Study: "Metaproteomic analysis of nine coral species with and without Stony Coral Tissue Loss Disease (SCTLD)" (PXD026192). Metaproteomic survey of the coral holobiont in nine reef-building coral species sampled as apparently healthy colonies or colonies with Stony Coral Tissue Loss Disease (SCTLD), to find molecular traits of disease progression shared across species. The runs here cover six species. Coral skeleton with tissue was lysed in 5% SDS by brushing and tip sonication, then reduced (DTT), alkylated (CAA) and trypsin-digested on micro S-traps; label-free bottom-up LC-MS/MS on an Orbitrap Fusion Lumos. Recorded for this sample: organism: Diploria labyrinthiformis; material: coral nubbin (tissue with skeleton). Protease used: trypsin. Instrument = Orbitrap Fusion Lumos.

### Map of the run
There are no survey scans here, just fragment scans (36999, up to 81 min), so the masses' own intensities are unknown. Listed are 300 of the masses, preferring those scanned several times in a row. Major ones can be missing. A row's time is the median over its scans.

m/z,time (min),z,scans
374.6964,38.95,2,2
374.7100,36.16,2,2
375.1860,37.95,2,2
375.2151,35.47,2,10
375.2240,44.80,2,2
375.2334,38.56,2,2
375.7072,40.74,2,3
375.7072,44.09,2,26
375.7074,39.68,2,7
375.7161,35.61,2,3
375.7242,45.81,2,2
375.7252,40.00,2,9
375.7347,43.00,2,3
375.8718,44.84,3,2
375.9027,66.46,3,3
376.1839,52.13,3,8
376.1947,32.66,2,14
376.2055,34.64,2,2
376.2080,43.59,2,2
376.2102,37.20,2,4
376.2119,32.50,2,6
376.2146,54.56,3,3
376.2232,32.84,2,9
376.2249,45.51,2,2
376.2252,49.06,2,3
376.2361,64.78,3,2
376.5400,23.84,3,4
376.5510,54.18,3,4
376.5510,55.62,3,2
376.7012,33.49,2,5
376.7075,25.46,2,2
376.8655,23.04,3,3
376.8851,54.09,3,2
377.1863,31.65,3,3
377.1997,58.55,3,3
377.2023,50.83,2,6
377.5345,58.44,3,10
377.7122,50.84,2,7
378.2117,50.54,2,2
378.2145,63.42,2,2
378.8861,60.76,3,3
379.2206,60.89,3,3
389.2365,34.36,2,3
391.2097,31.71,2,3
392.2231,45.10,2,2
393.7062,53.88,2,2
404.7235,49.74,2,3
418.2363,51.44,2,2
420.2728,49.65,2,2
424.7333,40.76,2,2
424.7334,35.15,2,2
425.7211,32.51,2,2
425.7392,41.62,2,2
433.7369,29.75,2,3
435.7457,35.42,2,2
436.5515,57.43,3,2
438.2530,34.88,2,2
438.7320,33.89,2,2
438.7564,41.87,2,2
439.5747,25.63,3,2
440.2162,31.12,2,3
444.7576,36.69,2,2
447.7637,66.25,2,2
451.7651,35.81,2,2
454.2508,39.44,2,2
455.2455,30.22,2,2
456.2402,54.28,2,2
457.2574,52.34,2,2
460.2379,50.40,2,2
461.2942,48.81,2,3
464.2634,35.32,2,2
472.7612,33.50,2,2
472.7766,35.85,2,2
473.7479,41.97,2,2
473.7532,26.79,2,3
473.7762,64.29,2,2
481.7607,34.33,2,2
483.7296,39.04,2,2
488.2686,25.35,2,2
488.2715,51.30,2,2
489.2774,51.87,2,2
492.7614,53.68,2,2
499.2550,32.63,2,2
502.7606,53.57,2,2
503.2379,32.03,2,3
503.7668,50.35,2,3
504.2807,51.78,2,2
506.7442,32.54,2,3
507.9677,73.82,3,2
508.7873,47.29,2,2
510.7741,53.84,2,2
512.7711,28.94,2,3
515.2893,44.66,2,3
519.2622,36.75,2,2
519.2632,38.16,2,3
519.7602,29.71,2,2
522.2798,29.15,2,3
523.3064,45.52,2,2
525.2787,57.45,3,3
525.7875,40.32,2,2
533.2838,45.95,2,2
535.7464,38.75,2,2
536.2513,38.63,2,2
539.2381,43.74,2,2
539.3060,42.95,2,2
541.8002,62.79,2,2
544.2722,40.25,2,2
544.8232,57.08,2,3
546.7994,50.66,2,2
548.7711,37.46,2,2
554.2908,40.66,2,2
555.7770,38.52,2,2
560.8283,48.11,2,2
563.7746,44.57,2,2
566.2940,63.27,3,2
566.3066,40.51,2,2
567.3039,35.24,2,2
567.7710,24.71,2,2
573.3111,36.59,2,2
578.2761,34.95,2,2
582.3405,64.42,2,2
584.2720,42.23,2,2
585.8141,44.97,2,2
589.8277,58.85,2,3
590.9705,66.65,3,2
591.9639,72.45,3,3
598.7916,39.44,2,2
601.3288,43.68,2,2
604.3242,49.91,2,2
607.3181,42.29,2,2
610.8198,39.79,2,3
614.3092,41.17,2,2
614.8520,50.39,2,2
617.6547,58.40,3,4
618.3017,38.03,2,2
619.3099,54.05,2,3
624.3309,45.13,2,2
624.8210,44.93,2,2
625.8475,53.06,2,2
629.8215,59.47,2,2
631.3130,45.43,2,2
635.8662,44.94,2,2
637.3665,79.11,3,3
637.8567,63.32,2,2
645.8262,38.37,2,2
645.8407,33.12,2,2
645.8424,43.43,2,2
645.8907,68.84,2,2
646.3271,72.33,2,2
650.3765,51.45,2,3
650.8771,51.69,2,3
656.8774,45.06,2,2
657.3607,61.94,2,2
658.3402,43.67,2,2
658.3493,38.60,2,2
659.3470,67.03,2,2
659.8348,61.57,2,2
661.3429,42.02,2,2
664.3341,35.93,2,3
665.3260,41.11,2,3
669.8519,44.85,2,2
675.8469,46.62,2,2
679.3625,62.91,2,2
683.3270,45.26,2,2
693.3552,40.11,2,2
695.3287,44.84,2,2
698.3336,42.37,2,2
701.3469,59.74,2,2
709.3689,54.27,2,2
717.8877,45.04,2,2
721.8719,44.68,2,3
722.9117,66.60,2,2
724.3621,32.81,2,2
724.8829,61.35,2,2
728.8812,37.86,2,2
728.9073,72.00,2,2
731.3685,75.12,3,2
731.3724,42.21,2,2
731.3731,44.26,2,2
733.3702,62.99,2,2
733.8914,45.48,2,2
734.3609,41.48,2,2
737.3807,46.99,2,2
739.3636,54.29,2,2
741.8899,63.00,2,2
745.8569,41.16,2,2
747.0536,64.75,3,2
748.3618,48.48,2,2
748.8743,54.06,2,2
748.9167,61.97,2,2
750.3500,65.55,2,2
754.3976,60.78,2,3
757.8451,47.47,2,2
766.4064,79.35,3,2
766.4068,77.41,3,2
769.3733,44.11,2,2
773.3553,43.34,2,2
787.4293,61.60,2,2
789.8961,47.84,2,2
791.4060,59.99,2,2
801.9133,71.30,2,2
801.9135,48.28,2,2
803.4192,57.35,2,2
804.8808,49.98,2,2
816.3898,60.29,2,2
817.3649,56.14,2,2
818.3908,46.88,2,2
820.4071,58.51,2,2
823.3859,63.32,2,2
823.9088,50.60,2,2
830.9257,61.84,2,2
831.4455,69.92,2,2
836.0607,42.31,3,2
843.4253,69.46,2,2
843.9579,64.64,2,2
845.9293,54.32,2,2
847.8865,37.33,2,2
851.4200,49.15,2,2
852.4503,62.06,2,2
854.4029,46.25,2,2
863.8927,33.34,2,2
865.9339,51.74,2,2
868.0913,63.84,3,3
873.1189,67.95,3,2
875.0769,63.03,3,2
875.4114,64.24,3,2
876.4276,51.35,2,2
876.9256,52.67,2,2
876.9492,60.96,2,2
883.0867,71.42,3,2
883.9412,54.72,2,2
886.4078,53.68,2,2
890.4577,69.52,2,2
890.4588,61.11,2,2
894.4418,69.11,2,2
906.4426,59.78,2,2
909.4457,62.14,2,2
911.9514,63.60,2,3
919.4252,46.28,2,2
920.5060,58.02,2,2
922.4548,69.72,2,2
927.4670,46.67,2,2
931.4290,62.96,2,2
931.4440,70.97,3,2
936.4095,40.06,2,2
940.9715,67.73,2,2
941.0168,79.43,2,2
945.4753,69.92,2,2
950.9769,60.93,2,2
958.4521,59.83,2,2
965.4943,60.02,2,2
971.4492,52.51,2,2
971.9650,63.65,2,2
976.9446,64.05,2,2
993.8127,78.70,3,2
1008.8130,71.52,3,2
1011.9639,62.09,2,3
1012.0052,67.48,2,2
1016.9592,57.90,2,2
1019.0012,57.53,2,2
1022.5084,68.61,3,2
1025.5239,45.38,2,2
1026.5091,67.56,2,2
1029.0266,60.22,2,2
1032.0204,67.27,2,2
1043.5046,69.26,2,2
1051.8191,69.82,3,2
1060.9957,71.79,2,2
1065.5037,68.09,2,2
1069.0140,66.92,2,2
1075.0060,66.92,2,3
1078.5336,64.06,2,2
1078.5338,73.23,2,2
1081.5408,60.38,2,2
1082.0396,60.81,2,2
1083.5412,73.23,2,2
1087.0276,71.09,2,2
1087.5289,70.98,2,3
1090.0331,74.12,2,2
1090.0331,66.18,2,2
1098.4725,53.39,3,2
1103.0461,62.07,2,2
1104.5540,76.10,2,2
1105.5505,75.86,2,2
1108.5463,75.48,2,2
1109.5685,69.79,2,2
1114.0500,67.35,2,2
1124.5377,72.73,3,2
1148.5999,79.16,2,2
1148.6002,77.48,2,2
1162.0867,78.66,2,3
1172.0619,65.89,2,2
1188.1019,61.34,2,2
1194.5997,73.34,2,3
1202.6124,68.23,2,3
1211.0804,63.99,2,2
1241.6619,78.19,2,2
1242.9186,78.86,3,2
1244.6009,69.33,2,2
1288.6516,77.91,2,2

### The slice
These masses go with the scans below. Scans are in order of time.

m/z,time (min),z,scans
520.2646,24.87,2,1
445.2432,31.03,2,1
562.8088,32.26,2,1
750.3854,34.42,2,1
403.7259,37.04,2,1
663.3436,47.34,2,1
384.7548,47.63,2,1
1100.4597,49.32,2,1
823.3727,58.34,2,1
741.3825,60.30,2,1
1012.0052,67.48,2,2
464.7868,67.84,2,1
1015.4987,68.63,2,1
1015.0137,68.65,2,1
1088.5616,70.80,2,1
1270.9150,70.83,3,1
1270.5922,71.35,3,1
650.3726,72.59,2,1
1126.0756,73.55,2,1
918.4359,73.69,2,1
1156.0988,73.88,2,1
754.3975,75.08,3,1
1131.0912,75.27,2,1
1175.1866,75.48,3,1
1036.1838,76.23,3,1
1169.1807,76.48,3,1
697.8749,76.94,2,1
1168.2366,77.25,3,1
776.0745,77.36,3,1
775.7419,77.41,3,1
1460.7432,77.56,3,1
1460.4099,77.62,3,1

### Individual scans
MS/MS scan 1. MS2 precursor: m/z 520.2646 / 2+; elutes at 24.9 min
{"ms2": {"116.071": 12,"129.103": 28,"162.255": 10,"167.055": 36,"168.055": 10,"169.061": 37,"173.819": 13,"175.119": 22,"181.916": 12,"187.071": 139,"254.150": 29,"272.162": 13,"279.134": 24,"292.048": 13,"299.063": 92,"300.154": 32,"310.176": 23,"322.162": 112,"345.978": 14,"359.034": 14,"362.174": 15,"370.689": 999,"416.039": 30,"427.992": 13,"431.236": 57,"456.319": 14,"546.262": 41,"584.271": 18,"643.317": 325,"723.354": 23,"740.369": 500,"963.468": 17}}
What each peak is:
y6²⁺: 370.69
y6: 740.37
y5: 643.32
b2: 187.07
y5²⁺: 322.16
y3: 431.24
y4: 546.26
b2-H2O: 169.06
b3: 300.15
y1: 175.12
y6-NH3²⁺: 362.17
a3: 272.16
Peptide: EGIPPDQQR
Posterior probability: 95%
Also possible: none close

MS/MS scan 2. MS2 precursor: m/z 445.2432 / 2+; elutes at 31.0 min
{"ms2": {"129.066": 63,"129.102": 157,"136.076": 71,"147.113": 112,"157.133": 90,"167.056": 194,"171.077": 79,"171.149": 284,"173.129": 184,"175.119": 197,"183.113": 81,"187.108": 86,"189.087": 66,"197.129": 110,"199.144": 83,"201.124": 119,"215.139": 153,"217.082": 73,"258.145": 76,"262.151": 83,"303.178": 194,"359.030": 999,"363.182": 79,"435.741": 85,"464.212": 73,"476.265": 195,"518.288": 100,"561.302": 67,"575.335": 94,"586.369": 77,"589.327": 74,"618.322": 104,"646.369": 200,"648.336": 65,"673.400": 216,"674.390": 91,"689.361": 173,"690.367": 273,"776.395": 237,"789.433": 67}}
What each peak is:
y6: 646.37
y1: 175.12
y4: 476.27
y5: 575.34
parent-H2O²⁺: 435.74
y3: 363.18
Peptide: QNAVIMGR at M+1
Posterior probability: 90%
Also possible: none close

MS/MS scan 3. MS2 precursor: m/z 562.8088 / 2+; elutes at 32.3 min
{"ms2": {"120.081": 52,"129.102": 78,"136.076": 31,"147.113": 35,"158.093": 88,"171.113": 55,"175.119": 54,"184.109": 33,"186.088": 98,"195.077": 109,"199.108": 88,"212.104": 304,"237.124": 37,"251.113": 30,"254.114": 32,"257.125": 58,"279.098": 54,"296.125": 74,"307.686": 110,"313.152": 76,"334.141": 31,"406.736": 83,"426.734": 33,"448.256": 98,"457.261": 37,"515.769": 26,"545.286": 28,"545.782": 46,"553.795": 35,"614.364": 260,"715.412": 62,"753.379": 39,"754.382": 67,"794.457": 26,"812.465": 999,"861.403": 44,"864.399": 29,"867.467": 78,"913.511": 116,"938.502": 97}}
What each peak is:
y7: 812.47
b2: 212.10
y5: 614.36
y8: 913.51
y5²⁺: 307.69
b2-NH3: 195.08
y8-H2O²⁺: 448.26
y1-NH3: 158.09
int. PT: 199.11
y7²⁺: 406.74
b3: 313.15
b3-NH3: 296.13
y6: 715.41
int. PT-CO: 171.11
y1: 175.12
y8²⁺: 457.26
a2: 184.11
y7-H2O: 794.46
Peptide: NPTPTPQTLR
Posterior probability: 99%
Also possible: none close

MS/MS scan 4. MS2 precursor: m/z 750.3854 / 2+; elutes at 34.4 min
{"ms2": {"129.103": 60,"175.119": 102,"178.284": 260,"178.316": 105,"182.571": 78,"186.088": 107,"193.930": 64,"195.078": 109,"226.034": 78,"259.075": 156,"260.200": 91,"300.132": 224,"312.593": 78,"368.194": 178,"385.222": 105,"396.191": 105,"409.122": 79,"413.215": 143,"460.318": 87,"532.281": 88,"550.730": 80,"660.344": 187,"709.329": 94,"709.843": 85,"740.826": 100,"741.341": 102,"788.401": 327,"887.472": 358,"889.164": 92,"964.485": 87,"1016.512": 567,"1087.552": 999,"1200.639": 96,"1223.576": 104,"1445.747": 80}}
What each peak is:
y10: 1087.55
y9: 1016.51
y8: 887.47
y7: 788.40
b4: 300.13
y6: 660.34
b5: 413.22
b3: 186.09
a5: 385.22
b5-NH3: 396.19
y1: 175.12
y11: 1200.64
y5: 532.28
Peptide: GGANIAEVQQQTGAR
Posterior probability: 99%
Also possible: none close

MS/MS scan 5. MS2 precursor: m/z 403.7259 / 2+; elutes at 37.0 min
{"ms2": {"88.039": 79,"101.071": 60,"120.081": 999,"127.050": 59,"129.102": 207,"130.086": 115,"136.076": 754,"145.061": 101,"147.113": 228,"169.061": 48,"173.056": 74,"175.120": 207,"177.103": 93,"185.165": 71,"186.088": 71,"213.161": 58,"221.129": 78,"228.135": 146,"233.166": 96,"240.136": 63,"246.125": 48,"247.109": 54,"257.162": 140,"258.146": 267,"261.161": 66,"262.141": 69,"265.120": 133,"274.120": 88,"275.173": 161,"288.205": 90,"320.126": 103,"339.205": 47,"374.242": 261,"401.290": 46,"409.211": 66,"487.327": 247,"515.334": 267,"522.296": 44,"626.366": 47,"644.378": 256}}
What each peak is:
imm F: 120.08
y2-NH3: 258.15
y3: 374.24
y4: 487.33
y1: 147.11
y1-H2O: 129.10
y2: 275.17
int. VQ: 228.14
y2-H2O: 257.16
y1-NH3: 130.09
b3: 320.13
a2: 145.06
int. FI-CO: 233.17
a1: 88.04
b2: 173.06
int. IV-CO: 185.17
int. FI: 261.16
imm Q: 101.07
int. IV: 213.16
Peptide: DGFIVQK
Posterior probability: 85%
Also possible: none close

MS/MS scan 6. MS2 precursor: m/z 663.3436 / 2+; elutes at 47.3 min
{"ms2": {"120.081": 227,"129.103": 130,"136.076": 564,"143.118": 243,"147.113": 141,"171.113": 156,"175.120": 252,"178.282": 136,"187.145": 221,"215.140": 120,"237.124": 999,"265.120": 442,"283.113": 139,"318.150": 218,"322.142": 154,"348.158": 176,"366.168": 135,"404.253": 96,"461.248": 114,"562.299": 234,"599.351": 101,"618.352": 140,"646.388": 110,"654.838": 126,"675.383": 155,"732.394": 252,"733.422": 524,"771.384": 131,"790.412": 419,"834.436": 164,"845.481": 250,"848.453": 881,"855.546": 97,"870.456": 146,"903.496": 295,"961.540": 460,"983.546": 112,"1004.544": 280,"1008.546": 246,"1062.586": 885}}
What each peak is:
imm Y: 136.08
y7: 732.39
y8: 845.48
y9: 1008.55
a2: 143.12
b3: 318.15
b2: 171.11
y1: 147.11
y6: 618.35
y1-H2O: 129.10
parent-NH3²⁺: 654.84
y4: 404.25
Peptide: AVM[Oxidation]YLNVDSAVK
Posterior probability: 99%
Also possible: none close

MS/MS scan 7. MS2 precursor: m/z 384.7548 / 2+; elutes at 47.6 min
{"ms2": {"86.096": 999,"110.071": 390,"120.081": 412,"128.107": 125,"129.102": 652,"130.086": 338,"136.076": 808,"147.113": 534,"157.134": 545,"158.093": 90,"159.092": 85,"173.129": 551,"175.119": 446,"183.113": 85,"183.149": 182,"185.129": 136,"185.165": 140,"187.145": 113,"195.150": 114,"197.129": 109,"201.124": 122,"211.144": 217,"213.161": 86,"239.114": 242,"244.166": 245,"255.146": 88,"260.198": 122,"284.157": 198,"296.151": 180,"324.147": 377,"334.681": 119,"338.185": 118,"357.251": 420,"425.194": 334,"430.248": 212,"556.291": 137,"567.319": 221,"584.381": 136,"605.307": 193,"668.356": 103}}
What each peak is:
imm L/I: 86.10
y1-H2O: 129.10
a2: 157.13
y1: 147.11
y3: 357.25
y1-NH3: 130.09
b2: 185.13
y5: 584.38
y2: 260.20
Peptide: ALNLPIK
Posterior probability: 55%
Also possible: none close

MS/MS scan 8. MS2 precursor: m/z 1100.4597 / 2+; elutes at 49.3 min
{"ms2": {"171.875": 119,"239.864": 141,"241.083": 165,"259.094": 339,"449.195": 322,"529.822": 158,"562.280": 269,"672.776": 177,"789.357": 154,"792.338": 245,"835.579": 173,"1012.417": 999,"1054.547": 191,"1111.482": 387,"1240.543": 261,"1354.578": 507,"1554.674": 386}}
What each peak is:
y9: 1012.42
y12: 1354.58
y10: 1111.48
y14: 1554.67
b2: 259.09
y4: 449.20
y5: 562.28
y11: 1240.54
y7: 792.34
b2-H2O: 241.08
Peptide: EEEEESLNEVGYDDIGGC[Carbamidomethyl]R
Posterior probability: 99%
Also possible: none close

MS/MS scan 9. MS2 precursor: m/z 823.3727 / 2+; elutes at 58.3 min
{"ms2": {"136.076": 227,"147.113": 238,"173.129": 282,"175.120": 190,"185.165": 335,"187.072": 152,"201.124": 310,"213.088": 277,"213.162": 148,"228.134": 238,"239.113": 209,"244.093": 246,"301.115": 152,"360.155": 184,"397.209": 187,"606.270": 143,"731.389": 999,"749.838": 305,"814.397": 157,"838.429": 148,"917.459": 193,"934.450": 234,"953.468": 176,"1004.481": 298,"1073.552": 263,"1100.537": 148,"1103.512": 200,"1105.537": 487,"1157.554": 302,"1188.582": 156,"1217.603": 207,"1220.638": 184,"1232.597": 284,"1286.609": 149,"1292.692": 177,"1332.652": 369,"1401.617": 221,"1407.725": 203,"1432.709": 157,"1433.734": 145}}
What each peak is:
y13²⁺: 749.84
y10: 1157.55
y1: 147.11
imm Y: 136.08
y12: 1401.62
y3: 397.21
b3: 360.16
y8: 953.47
y11: 1286.61
y9: 1100.54
y7: 838.43
Peptide: FPDEGFDVDVQSYK
Posterior probability: 90%
Also possible: none close

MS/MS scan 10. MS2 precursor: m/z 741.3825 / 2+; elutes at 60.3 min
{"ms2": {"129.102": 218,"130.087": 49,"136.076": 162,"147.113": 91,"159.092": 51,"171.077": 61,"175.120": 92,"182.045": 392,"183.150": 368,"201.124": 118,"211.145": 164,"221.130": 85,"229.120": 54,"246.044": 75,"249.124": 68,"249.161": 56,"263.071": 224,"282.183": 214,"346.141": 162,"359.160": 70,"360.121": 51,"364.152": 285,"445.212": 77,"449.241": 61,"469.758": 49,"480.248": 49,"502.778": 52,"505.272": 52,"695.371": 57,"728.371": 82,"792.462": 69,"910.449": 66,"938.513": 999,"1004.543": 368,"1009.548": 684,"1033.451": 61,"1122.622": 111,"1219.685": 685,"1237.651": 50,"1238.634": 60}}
What each peak is:
y7: 938.51
y10: 1219.69
y8: 1009.55
int. PI-CO: 183.15
b2: 263.07
int. PIA: 282.18
int. PI: 211.15
imm Y: 136.08
y9: 1122.62
y1: 175.12
y5: 728.37
y8²⁺: 505.27
b3: 360.12
b5-CH4SO: 480.25
y7²⁺: 469.76
Peptide: DM[Oxidation]PIAPIYQYVR
Posterior probability: 99%
Also possible: none close

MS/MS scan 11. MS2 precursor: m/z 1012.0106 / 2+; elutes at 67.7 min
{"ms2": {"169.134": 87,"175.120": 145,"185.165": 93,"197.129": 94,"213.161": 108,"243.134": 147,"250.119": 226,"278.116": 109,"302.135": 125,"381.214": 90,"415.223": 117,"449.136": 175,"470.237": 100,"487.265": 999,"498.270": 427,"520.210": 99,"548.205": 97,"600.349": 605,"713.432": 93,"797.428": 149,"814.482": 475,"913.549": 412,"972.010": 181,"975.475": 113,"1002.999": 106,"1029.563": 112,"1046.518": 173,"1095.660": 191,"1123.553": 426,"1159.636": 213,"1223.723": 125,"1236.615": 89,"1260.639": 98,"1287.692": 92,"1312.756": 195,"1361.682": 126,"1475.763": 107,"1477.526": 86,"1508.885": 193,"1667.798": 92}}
What each peak is: no assignments
Peptide: unidentified

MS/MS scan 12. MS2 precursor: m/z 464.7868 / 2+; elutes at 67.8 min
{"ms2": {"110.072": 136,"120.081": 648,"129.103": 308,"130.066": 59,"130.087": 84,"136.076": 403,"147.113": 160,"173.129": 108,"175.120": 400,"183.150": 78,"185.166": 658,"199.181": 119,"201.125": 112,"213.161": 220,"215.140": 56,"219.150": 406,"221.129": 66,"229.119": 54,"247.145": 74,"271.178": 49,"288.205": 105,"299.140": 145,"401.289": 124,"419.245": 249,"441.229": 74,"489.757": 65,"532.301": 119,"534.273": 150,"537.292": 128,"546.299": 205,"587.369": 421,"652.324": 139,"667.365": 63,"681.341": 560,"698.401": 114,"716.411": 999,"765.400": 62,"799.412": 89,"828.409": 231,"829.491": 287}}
What each peak is:
y5: 716.41
a2: 185.17
y4: 587.37
y1: 175.12
y6: 829.49
b2: 213.16
y3: 401.29
y5-H2O: 698.40
y2: 288.21
y2-NH3: 271.18
Peptide: VLEWLIR
Posterior probability: 99%
Also possible: none close

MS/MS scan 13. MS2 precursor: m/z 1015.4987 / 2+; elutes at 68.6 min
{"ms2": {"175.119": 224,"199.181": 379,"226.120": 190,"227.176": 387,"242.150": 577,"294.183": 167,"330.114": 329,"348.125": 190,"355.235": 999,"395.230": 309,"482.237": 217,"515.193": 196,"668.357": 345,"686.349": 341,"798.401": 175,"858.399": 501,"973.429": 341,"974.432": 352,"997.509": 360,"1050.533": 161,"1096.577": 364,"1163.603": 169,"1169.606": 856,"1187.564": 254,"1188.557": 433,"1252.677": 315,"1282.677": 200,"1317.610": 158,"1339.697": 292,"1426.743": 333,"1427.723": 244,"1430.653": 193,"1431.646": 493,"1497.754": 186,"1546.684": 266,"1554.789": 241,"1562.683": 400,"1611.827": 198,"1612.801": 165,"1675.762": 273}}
What each peak is:
b3: 355.24
y7: 858.40
y12: 1431.65
y13: 1562.68
b2: 227.18
a2: 199.18
y8+i: 974.43
y5: 686.35
y8: 973.43
y3: 395.23
y14: 1675.76
y10: 1187.56
y2: 294.18
Peptide: LLQLMN[Deamidated]ETIDGDYQTFK
Posterior probability: 80%
Also possible: none close

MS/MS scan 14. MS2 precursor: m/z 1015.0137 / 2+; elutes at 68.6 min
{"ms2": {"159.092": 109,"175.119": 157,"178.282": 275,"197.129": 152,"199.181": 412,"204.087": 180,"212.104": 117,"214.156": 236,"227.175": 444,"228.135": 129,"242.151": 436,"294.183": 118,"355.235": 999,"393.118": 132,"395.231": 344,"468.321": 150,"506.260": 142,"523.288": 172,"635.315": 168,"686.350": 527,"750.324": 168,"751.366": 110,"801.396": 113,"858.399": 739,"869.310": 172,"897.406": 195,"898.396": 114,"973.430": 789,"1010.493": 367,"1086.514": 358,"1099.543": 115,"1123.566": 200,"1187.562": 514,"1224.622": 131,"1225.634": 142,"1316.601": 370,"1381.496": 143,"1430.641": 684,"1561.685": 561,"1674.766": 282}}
What each peak is:
b3: 355.24
y8: 973.43
y7: 858.40
y12: 1430.64
y13: 1561.69
y5: 686.35
y10: 1187.56
b2: 227.18
int. LQ: 242.15
a2: 199.18
y11: 1316.60
y9: 1086.51
y3: 395.23
y14: 1674.77
int. LQ-CO: 214.16
y4: 523.29
b4: 468.32
y4-NH3: 506.26
y2: 294.18
Peptide: LLQLMNETIDGDYQTFK
Posterior probability: 90%
Also possible: none close

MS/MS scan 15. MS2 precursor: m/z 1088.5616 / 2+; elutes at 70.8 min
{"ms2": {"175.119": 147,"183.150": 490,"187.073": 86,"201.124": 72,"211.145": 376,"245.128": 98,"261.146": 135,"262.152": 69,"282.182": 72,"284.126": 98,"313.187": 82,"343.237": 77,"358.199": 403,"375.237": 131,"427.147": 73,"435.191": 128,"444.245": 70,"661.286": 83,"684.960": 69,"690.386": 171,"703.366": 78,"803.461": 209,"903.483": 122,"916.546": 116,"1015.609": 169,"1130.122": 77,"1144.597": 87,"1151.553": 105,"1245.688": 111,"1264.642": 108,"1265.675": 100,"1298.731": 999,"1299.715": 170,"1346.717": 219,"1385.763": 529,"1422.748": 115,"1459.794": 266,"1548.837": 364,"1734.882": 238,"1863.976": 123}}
What each peak is:
y12: 1298.73
y13: 1385.76
y14: 1548.84
y16: 1734.88
y7: 803.46
y6: 690.39
y9: 1015.61
y1: 175.12
y3: 375.24
y8: 916.55
y2-NH3: 245.13
int. PAD: 284.13
int. EG: 187.07
b3: 313.19
int. TV: 201.12
y2: 262.15
Peptide: LAQEGEYSPADVILTVDISR
Posterior probability: 99%
Also possible: none close

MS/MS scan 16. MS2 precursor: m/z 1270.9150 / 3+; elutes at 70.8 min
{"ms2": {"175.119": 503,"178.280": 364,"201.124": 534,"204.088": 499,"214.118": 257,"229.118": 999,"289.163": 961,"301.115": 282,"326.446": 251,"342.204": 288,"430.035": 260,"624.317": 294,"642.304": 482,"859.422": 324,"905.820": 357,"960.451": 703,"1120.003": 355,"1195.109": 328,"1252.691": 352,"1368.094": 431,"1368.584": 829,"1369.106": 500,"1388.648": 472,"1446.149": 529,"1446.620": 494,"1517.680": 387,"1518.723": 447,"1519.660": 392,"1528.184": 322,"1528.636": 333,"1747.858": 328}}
What each peak is:
b2: 229.12
y2: 289.16
y24²⁺+i: 1368.58
y8: 960.45
a2: 201.12
y26²⁺: 1446.15
y1: 175.12
b6: 642.30
y12: 1388.65
y24²⁺: 1368.09
y13: 1517.68
y20²⁺: 1120.00
b3: 342.20
int. QDG: 301.12
int. GVG: 214.12
Peptide: VEIQDGLYGVGFYEGEFTTADEGENKTNNNLDNR at M+2
Posterior probability: 85%
Also possible: none close

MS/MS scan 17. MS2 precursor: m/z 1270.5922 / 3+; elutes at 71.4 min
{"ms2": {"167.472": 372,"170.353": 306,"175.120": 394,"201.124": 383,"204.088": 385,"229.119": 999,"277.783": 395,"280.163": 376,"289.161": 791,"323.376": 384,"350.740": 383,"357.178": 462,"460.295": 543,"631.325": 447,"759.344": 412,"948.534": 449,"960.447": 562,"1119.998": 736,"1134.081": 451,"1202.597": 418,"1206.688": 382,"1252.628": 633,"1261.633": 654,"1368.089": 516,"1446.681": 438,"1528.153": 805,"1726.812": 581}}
What each peak is:
b2: 229.12
y2: 289.16
y20²⁺: 1120.00
b12-NH3: 1261.63
y8: 960.45
y24²⁺: 1368.09
int. IQD: 357.18
y5: 631.33
y10: 1202.60
y13²⁺: 759.34
y1: 175.12
a2: 201.12
Peptide: VEIQDGLYGVGFYEGEFTTADEGENKTNNNLDNR at M+1
Posterior probability: 85%
Also possible: none close

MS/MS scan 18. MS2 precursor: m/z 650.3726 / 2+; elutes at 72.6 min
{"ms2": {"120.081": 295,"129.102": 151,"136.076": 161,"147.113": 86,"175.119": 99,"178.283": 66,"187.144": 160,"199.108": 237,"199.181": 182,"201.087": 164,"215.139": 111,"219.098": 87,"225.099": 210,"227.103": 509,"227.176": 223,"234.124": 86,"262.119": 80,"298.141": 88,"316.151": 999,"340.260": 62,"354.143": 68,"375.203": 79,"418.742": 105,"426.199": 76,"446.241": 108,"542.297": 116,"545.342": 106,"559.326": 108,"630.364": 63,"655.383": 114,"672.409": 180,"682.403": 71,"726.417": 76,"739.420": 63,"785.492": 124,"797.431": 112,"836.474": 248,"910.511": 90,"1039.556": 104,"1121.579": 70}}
What each peak is:
y3: 316.15
int. PE: 227.10
imm F: 120.08
int. PE-CO: 199.11
b2: 227.18
a2: 199.18
b6: 672.41
y2-H2O: 201.09
b7: 785.49
b6-NH3: 655.38
int. LANF: 446.24
y3-H2O: 298.14
y2: 219.10
int. NF-CO: 234.12
int. NF: 262.12
int. NFL: 375.20
y4-H2O: 426.20
b3: 340.26
Peptide: ILLANFLAQPEA
Posterior probability: 99%
Also possible: none close

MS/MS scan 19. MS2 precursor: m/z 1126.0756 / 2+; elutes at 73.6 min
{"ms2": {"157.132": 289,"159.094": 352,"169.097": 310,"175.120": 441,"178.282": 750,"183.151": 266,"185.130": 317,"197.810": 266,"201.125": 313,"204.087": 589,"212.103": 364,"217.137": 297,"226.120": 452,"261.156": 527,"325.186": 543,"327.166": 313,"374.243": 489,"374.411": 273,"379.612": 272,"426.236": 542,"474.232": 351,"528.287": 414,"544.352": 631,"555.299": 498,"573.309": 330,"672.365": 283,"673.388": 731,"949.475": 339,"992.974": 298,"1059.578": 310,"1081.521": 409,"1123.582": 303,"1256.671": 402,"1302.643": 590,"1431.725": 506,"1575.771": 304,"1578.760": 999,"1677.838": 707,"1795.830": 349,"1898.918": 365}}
What each peak is:
y15: 1578.76
y7: 673.39
y16: 1677.84
y6: 544.35
y13: 1302.64
int. GPAV: 325.19
y3: 261.16
y14: 1431.73
b6-H2O: 555.30
y4: 374.24
int. GPA: 226.12
b5: 474.23
b6: 573.31
int. TGPA: 327.17
b7: 672.37
Peptide: FTGPAVVFESQEDAVEGILGGK at M+1
Posterior probability: 90%
Also possible: none close

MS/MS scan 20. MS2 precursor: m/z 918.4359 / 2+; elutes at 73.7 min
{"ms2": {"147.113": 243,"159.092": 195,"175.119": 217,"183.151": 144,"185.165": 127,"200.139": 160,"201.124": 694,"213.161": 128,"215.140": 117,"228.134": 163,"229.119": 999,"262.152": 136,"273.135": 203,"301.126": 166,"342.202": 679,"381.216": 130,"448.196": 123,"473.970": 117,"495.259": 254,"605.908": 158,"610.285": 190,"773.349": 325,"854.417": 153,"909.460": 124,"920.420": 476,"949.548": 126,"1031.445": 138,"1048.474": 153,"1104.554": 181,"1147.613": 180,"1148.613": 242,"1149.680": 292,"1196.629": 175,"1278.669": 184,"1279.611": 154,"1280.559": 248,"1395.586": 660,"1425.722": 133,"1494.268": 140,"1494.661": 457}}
What each peak is:
b2: 229.12
a2: 201.12
b3: 342.20
y11: 1395.59
y7: 920.42
y12: 1494.66
y6: 773.35
y4: 495.26
y10: 1280.56
y1: 147.11
y5: 610.29
y2-H2O: 200.14
y8: 1048.47
y8-NH3: 1031.45
y3: 381.22
int. IV: 213.16
int. IV-CO: 185.17
Peptide: DLIVDMTQFYDNYAK
Posterior probability: 99%
Also possible: none close

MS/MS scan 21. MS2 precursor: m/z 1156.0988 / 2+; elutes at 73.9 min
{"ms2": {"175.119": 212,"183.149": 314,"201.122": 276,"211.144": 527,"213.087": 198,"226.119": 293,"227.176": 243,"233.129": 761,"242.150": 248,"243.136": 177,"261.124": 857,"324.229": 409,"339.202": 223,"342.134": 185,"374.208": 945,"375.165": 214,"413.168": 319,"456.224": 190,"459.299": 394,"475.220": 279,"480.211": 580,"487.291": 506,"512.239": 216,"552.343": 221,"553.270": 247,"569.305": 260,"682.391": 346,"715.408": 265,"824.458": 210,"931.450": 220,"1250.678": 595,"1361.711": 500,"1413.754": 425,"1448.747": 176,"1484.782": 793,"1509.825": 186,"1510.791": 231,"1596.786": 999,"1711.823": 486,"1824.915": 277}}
What each peak is:
y14: 1596.79
b3: 374.21
b2: 261.12
a2: 233.13
b4: 487.29
y15: 1711.82
int. PLI: 324.23
a4: 459.30
y16: 1824.92
b6: 715.41
y4: 553.27
int. PLIID: 552.34
Peptide: YPLIIDPSGQATEFLLNEYK
Posterior probability: 90%
Also possible: none close

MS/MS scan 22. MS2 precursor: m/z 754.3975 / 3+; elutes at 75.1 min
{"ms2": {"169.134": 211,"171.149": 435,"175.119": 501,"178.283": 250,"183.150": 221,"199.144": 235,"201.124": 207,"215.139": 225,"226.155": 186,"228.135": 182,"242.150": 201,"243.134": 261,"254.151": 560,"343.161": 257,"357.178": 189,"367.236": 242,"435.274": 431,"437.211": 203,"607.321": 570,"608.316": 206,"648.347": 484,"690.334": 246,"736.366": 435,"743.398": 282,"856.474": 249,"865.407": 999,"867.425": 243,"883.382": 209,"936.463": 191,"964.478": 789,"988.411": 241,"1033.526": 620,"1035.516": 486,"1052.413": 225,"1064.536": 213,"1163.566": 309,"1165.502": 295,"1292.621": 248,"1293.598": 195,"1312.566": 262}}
What each peak is:
y7: 865.41
y8: 964.48
y5: 607.32
y1: 175.12
y9: 1035.52
a2: 171.15
y6: 736.37
y3: 435.27
y10: 1163.57
b8: 743.40
int. LE: 243.13
int. DGAV: 343.16
b9: 856.47
y11: 1292.62
b2: 199.14
int. LE-CO: 215.14
int. VT: 201.12
int. GAV: 228.14
Peptide: VVTTDGAVLLEQAVEEGDIFR
Posterior probability: 99%
Also possible: none close

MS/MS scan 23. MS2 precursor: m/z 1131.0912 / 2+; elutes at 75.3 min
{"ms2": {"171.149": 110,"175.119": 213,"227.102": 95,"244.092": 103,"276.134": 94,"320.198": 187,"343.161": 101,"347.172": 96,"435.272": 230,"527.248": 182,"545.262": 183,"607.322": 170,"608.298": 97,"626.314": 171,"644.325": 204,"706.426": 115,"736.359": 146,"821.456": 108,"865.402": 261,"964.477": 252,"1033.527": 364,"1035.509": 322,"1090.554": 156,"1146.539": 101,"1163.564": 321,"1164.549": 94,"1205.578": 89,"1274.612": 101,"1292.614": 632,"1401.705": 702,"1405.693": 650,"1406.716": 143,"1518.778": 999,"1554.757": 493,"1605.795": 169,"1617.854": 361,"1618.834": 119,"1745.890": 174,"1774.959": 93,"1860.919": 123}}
The same neutral mass as scan 22, in a different charge state and at about the same time. The peaks in common include that scan's y3, y5, y6, y7, y8, y9, y10 and y11.
What each peak is:
y13: 1518.78
y12: 1405.69
y11: 1292.61
y14: 1617.85
y9: 1035.51
y10: 1163.56
y7: 865.40
y8: 964.48
y3: 435.27
y1: 175.12
b7: 644.33
y16: 1745.89
b7-H2O: 626.31
y5: 607.32
y6: 736.36
y17: 1860.92
a2: 171.15
int. DGA: 244.09
y11-H2O: 1274.61
y10-NH3: 1146.54
int. DGAV: 343.16
Peptide: VVTTDGAVLLEQAVEEGDIFR
Posterior probability: 99%
Also possible: none close

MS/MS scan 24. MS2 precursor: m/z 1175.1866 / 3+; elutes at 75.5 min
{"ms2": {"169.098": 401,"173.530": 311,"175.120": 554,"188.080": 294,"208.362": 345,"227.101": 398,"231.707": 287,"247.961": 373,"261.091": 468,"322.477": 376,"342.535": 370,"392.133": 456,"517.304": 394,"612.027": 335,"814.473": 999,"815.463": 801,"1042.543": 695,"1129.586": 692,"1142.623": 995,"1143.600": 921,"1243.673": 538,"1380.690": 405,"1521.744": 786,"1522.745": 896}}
What each peak is:
y7: 814.47
y10: 1129.59
b2: 261.09
b3: 392.13
y4: 517.30
Peptide: EMMIESAVEQDDELMMAYM[Oxidation]EGEEPSIEQIK at M+2
Posterior probability: 25%
Also possible: EMMIESAVEQDDELMM[Oxidation]AYMEGEEPSIEQIK at M+2 20%; EMMIESAVEQDDELM[Oxidation]MAYMEGEEPSIEQIK at M+2 15%
The peaks do not settle the modification site.

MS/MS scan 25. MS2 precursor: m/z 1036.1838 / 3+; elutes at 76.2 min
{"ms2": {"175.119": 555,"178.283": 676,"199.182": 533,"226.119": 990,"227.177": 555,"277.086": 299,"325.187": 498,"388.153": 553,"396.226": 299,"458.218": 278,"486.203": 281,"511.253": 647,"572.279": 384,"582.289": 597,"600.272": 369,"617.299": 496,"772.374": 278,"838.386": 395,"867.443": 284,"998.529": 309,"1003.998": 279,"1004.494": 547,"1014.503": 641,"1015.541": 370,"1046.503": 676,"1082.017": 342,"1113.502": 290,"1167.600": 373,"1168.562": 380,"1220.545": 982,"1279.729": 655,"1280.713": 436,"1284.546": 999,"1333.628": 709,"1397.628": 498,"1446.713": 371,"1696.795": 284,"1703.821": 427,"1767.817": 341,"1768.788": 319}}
What each peak is:
y10: 1284.55
y10-CH4SO: 1220.55
y11-CH4SO: 1333.63
y18²⁺: 1046.50
int. PQVAD: 511.25
y18-CH4SO²⁺: 1014.50
int. PQVADA: 582.29
b2: 227.18
y1: 175.12
a2: 199.18
int. PQV: 325.19
y11: 1397.63
b5: 617.30
y15-CH4SO: 1703.82
y6: 838.39
y12-CH4SO: 1446.71
b9: 1015.54
b5-NH3: 600.27
y19²⁺: 1082.02
y15: 1767.82
b9-NH3: 998.53
int. APQV: 396.23
y14: 1696.80
Peptide: LLEM[Oxidation]NLLTAPQVADAILGNQM[Oxidation]FTHYDR
Posterior probability: 90%
Also possible: none close

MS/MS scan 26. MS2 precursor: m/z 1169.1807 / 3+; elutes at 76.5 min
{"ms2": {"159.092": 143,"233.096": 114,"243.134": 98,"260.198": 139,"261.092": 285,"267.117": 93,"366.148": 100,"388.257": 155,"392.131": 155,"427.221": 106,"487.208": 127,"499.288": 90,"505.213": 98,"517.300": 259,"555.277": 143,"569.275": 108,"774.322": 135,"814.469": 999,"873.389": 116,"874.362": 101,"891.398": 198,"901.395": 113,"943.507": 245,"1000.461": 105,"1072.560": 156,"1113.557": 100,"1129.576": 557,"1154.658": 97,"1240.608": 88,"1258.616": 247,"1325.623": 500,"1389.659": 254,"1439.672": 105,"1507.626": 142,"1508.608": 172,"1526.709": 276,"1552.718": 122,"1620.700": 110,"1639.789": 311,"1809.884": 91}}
What each peak is:
y7: 814.47
y10: 1129.58
b2: 261.09
y4: 517.30
y12: 1389.66
y11: 1258.62
y8: 943.51
b8: 891.40
y9: 1072.56
b3: 392.13
y3: 388.26
int. PSIEQ: 555.28
y2: 260.20
b7-H2O: 774.32
b4-H2O: 487.21
y13: 1552.72
b8-H2O: 873.39
a2: 233.10
b14: 1620.70
int. EPSI: 427.22
int. MAY: 366.15
b4: 505.21
int. IE: 243.13
y4-H2O: 499.29
y11-H2O: 1240.61
Peptide: EMMIESAVEQDDELMMAYMEGEEPSIEQIK
Posterior probability: 99%
Also possible: none close

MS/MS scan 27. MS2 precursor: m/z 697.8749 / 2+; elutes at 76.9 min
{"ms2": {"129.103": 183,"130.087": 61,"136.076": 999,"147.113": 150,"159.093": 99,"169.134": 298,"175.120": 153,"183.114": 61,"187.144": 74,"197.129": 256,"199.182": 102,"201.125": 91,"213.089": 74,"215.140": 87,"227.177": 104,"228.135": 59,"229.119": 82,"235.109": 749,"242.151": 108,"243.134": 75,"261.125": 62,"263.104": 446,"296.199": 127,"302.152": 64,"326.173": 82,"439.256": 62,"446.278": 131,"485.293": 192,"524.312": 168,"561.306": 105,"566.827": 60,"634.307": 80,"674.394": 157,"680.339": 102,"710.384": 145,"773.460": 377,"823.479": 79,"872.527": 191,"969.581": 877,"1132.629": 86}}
What each peak is:
imm Y: 136.08
y8: 969.58
a2: 235.11
b2: 263.10
y6: 773.46
int. PV-CO: 169.13
int. PV: 197.13
y8²⁺: 485.29
y7: 872.53
y1-H2O: 129.10
int. PVVLD: 524.31
y5: 674.39
y1: 147.11
y3: 446.28
int. PVV: 296.20
y4: 561.31
imm W: 159.09
int. LD-CO: 201.13
int. LD: 229.12
int. YP: 261.13
y1-NH3: 130.09
y9²⁺: 566.83
Peptide: DFYPVVLDWLK
Posterior probability: 99%
Also possible: none close

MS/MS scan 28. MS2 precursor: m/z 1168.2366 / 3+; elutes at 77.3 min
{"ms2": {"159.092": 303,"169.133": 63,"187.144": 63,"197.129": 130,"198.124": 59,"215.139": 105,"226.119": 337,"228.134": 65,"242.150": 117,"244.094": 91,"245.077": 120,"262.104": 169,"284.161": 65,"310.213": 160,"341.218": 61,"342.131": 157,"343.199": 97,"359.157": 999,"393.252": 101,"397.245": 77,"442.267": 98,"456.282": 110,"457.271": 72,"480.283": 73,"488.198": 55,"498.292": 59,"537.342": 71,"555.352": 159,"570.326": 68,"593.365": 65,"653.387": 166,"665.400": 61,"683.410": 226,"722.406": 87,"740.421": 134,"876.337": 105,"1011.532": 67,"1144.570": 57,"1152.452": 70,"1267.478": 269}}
What each peak is:
y3: 359.16
int. QP: 226.12
imm W: 159.09
b6: 683.41
y2: 262.10
int. PVLTIE: 653.39
b3-H2O: 310.21
b5: 555.35
y3-NH3: 342.13
b2-H2O: 197.13
y2-NH3: 245.08
int. LQ: 242.15
b4: 456.28
b2: 215.14
int. TLQV: 442.27
int. TLQ: 343.20
y2-H2O: 244.09
int. SPVL: 397.25
b5-H2O: 537.34
y9: 1011.53
int. QV: 228.13
int. VSP: 284.16
a2: 187.14
b6-H2O: 665.40
int. LQV: 341.22
int. QP-CO: 198.12
y4: 488.20
Peptide: ITLQVQPADESFNDFEDWVAVSPVLTIEPQD
Posterior probability: 90%
Also possible: none close

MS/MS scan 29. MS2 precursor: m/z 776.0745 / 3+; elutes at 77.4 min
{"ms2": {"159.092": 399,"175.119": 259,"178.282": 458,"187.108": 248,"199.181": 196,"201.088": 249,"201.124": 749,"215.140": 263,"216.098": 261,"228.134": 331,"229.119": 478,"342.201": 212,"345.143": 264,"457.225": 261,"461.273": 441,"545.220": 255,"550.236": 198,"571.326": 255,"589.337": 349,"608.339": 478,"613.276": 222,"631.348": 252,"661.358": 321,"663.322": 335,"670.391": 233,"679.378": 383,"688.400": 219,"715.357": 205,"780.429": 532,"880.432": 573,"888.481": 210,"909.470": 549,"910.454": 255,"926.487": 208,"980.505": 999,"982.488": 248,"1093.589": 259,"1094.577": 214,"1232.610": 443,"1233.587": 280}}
What each peak is:
y9: 980.51
y8: 909.47
y7: 780.43
y5: 608.34
b12: 1232.61
y4: 461.27
y6: 679.38
b6: 589.34
b3: 228.13
y6-H2O: 661.36
int. ESQ: 345.14
int. TL: 215.14
int. SQ: 216.10
y10: 1093.59
b6-H2O: 571.33
int. AE: 201.09
b7-H2O: 670.39
b7: 688.40
b9: 888.48
Peptide: VGAFTLVAESQEIAETAFSQVK at M+1
Posterior probability: 95%
Also possible: none close

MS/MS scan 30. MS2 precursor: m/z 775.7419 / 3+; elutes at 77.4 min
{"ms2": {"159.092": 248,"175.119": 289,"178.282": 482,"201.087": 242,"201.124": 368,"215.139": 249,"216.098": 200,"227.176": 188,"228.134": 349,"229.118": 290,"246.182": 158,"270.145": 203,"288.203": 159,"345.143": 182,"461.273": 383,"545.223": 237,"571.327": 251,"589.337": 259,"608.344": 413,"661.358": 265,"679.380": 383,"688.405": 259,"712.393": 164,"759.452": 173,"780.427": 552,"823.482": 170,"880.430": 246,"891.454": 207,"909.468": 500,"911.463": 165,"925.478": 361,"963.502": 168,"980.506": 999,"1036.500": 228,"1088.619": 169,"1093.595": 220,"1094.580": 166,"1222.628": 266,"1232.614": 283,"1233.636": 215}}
What each peak is:
y9: 980.51
y7: 780.43
y8: 909.47
y5: 608.34
y4: 461.27
y6: 679.38
y17²⁺: 925.48
b3: 228.13
b12: 1232.61
y11: 1222.63
y6-H2O: 661.36
b6: 589.34
b7: 688.41
b6-H2O: 571.33
int. TL: 215.14
int. AE: 201.09
y10: 1093.60
y8-H2O: 891.45
int. SQ: 216.10
int. ESQ: 345.14
b8: 759.45
y2: 246.18
Peptide: VGAFTLVAESQEIAETAFSQVK
Posterior probability: 99%
Also possible: none close

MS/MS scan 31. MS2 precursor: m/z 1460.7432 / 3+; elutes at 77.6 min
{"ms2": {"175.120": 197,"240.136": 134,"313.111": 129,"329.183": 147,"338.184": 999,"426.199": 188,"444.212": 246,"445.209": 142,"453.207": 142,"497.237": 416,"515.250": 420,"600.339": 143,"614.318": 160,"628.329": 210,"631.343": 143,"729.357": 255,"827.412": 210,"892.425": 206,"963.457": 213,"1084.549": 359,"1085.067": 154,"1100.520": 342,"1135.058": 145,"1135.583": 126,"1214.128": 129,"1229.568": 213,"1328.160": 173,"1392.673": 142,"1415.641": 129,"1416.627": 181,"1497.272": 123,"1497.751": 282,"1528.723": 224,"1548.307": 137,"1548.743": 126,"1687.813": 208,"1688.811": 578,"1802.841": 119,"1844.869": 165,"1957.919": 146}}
What each peak is:
y2: 338.18
b6: 515.25
b6-H2O: 497.24
y8: 1100.52
y5: 729.36
b5: 444.21
y11: 1528.72
y7: 963.46
y9: 1229.57
b7: 628.33
y6: 892.43
y1: 175.12
b5-H2O: 426.20
int. GSLA: 329.18
a7: 600.34
y3: 453.21
y10: 1415.64
b4-H2O: 313.11
y25²⁺: 1497.27
Peptide: ADGSLAIVNTSNAATPITEEGVTPLLTVDLWEHAYYIDYR at M+1
Posterior probability: 75%
Also possible: ADGSLAIVN[Deamidated]TSNAATPITEEGVTPLLTVDLWEHAYYIDYR 5%; ADGSLAIVNTSN[Deamidated]AATPITEEGVTPLLTVDLWEHAYYIDYR 5%
Either deamidation, or the instrument picked a heavier isotope.

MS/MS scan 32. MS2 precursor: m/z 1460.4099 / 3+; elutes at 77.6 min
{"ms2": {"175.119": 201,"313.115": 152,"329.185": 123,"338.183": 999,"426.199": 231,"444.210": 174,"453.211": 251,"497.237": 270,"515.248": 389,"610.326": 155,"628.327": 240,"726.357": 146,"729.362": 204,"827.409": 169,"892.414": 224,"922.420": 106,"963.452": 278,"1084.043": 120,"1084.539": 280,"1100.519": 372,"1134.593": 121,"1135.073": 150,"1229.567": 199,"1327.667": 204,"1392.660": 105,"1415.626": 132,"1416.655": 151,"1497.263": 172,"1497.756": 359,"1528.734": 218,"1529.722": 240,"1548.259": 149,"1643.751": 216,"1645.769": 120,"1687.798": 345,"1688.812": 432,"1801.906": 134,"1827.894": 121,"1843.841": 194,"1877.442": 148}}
What each peak is:
y2: 338.18
b6: 515.25
y8: 1100.52
y25²⁺+i: 1497.76
y17²⁺+i: 1084.54
y7: 963.45
b6-H2O: 497.24
y3: 453.21
b7: 628.33
b5-H2O: 426.20
y6: 892.41
y11: 1528.73
y12: 1643.75
y5: 729.36
y1: 175.12
y9: 1229.57
y14: 1843.84
b5: 444.21
y25²⁺: 1497.26
b7-H2O: 610.33
b4-H2O: 313.12
y10: 1415.63
int. GSLA: 329.19
y18²⁺: 1134.59
y17²⁺: 1084.04
y14²⁺: 922.42
Peptide: ADGSLAIVNTSNAATPITEEGVTPLLTVDLWEHAYYIDYR
Posterior probability: 90%
Also possible: none close

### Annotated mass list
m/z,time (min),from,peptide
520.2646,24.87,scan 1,EGIPPDQQR
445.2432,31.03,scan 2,QNAVIMGR at M+1
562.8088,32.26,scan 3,NPTPTPQTLR
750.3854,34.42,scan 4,GGANIAEVQQQTGAR
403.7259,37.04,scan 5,DGFIVQK
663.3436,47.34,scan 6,AVM[Oxidation]YLNVDSAVK
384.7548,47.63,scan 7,ALNLPIK (uncertain)
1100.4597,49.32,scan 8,EEEEESLNEVGYDDIGGC[Carbamidomethyl]R
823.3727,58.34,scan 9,FPDEGFDVDVQSYK
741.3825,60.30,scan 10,DM[Oxidation]PIAPIYQYVR
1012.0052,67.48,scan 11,not assigned
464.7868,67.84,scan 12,VLEWLIR
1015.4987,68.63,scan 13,LLQLMN[Deamidated]ETIDGDYQTFK (uncertain)
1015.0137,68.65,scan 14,LLQLMNETIDGDYQTFK
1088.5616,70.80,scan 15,LAQEGEYSPADVILTVDISR
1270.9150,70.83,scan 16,VEIQDGLYGVGFYEGEFTTADEGENKTNNNLDNR at M+2
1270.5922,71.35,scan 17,VEIQDGLYGVGFYEGEFTTADEGENKTNNNLDNR at M+1
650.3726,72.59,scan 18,ILLANFLAQPEA
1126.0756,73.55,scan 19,FTGPAVVFESQEDAVEGILGGK at M+1
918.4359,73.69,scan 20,DLIVDMTQFYDNYAK
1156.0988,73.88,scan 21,YPLIIDPSGQATEFLLNEYK
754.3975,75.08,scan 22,VVTTDGAVLLEQAVEEGDIFR
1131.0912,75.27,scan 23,VVTTDGAVLLEQAVEEGDIFR
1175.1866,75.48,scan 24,EMMIESAVEQDDELMMAYM[Oxidation]EGEEPSIEQIK at M+2 (only a guess)
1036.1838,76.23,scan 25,LLEM[Oxidation]NLLTAPQVADAILGNQM[Oxidation]FTHYDR
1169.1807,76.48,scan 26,EMMIESAVEQDDELMMAYMEGEEPSIEQIK
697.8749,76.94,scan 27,DFYPVVLDWLK
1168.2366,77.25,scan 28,ITLQVQPADESFNDFEDWVAVSPVLTIEPQD
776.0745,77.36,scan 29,VGAFTLVAESQEIAETAFSQVK at M+1
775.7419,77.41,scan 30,VGAFTLVAESQEIAETAFSQVK
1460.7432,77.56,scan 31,ADGSLAIVNTSNAATPITEEGVTPLLTVDLWEHAYYIDYR at M+1 (uncertain)
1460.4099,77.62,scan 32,ADGSLAIVNTSNAATPITEEGVTPLLTVDLWEHAYYIDYR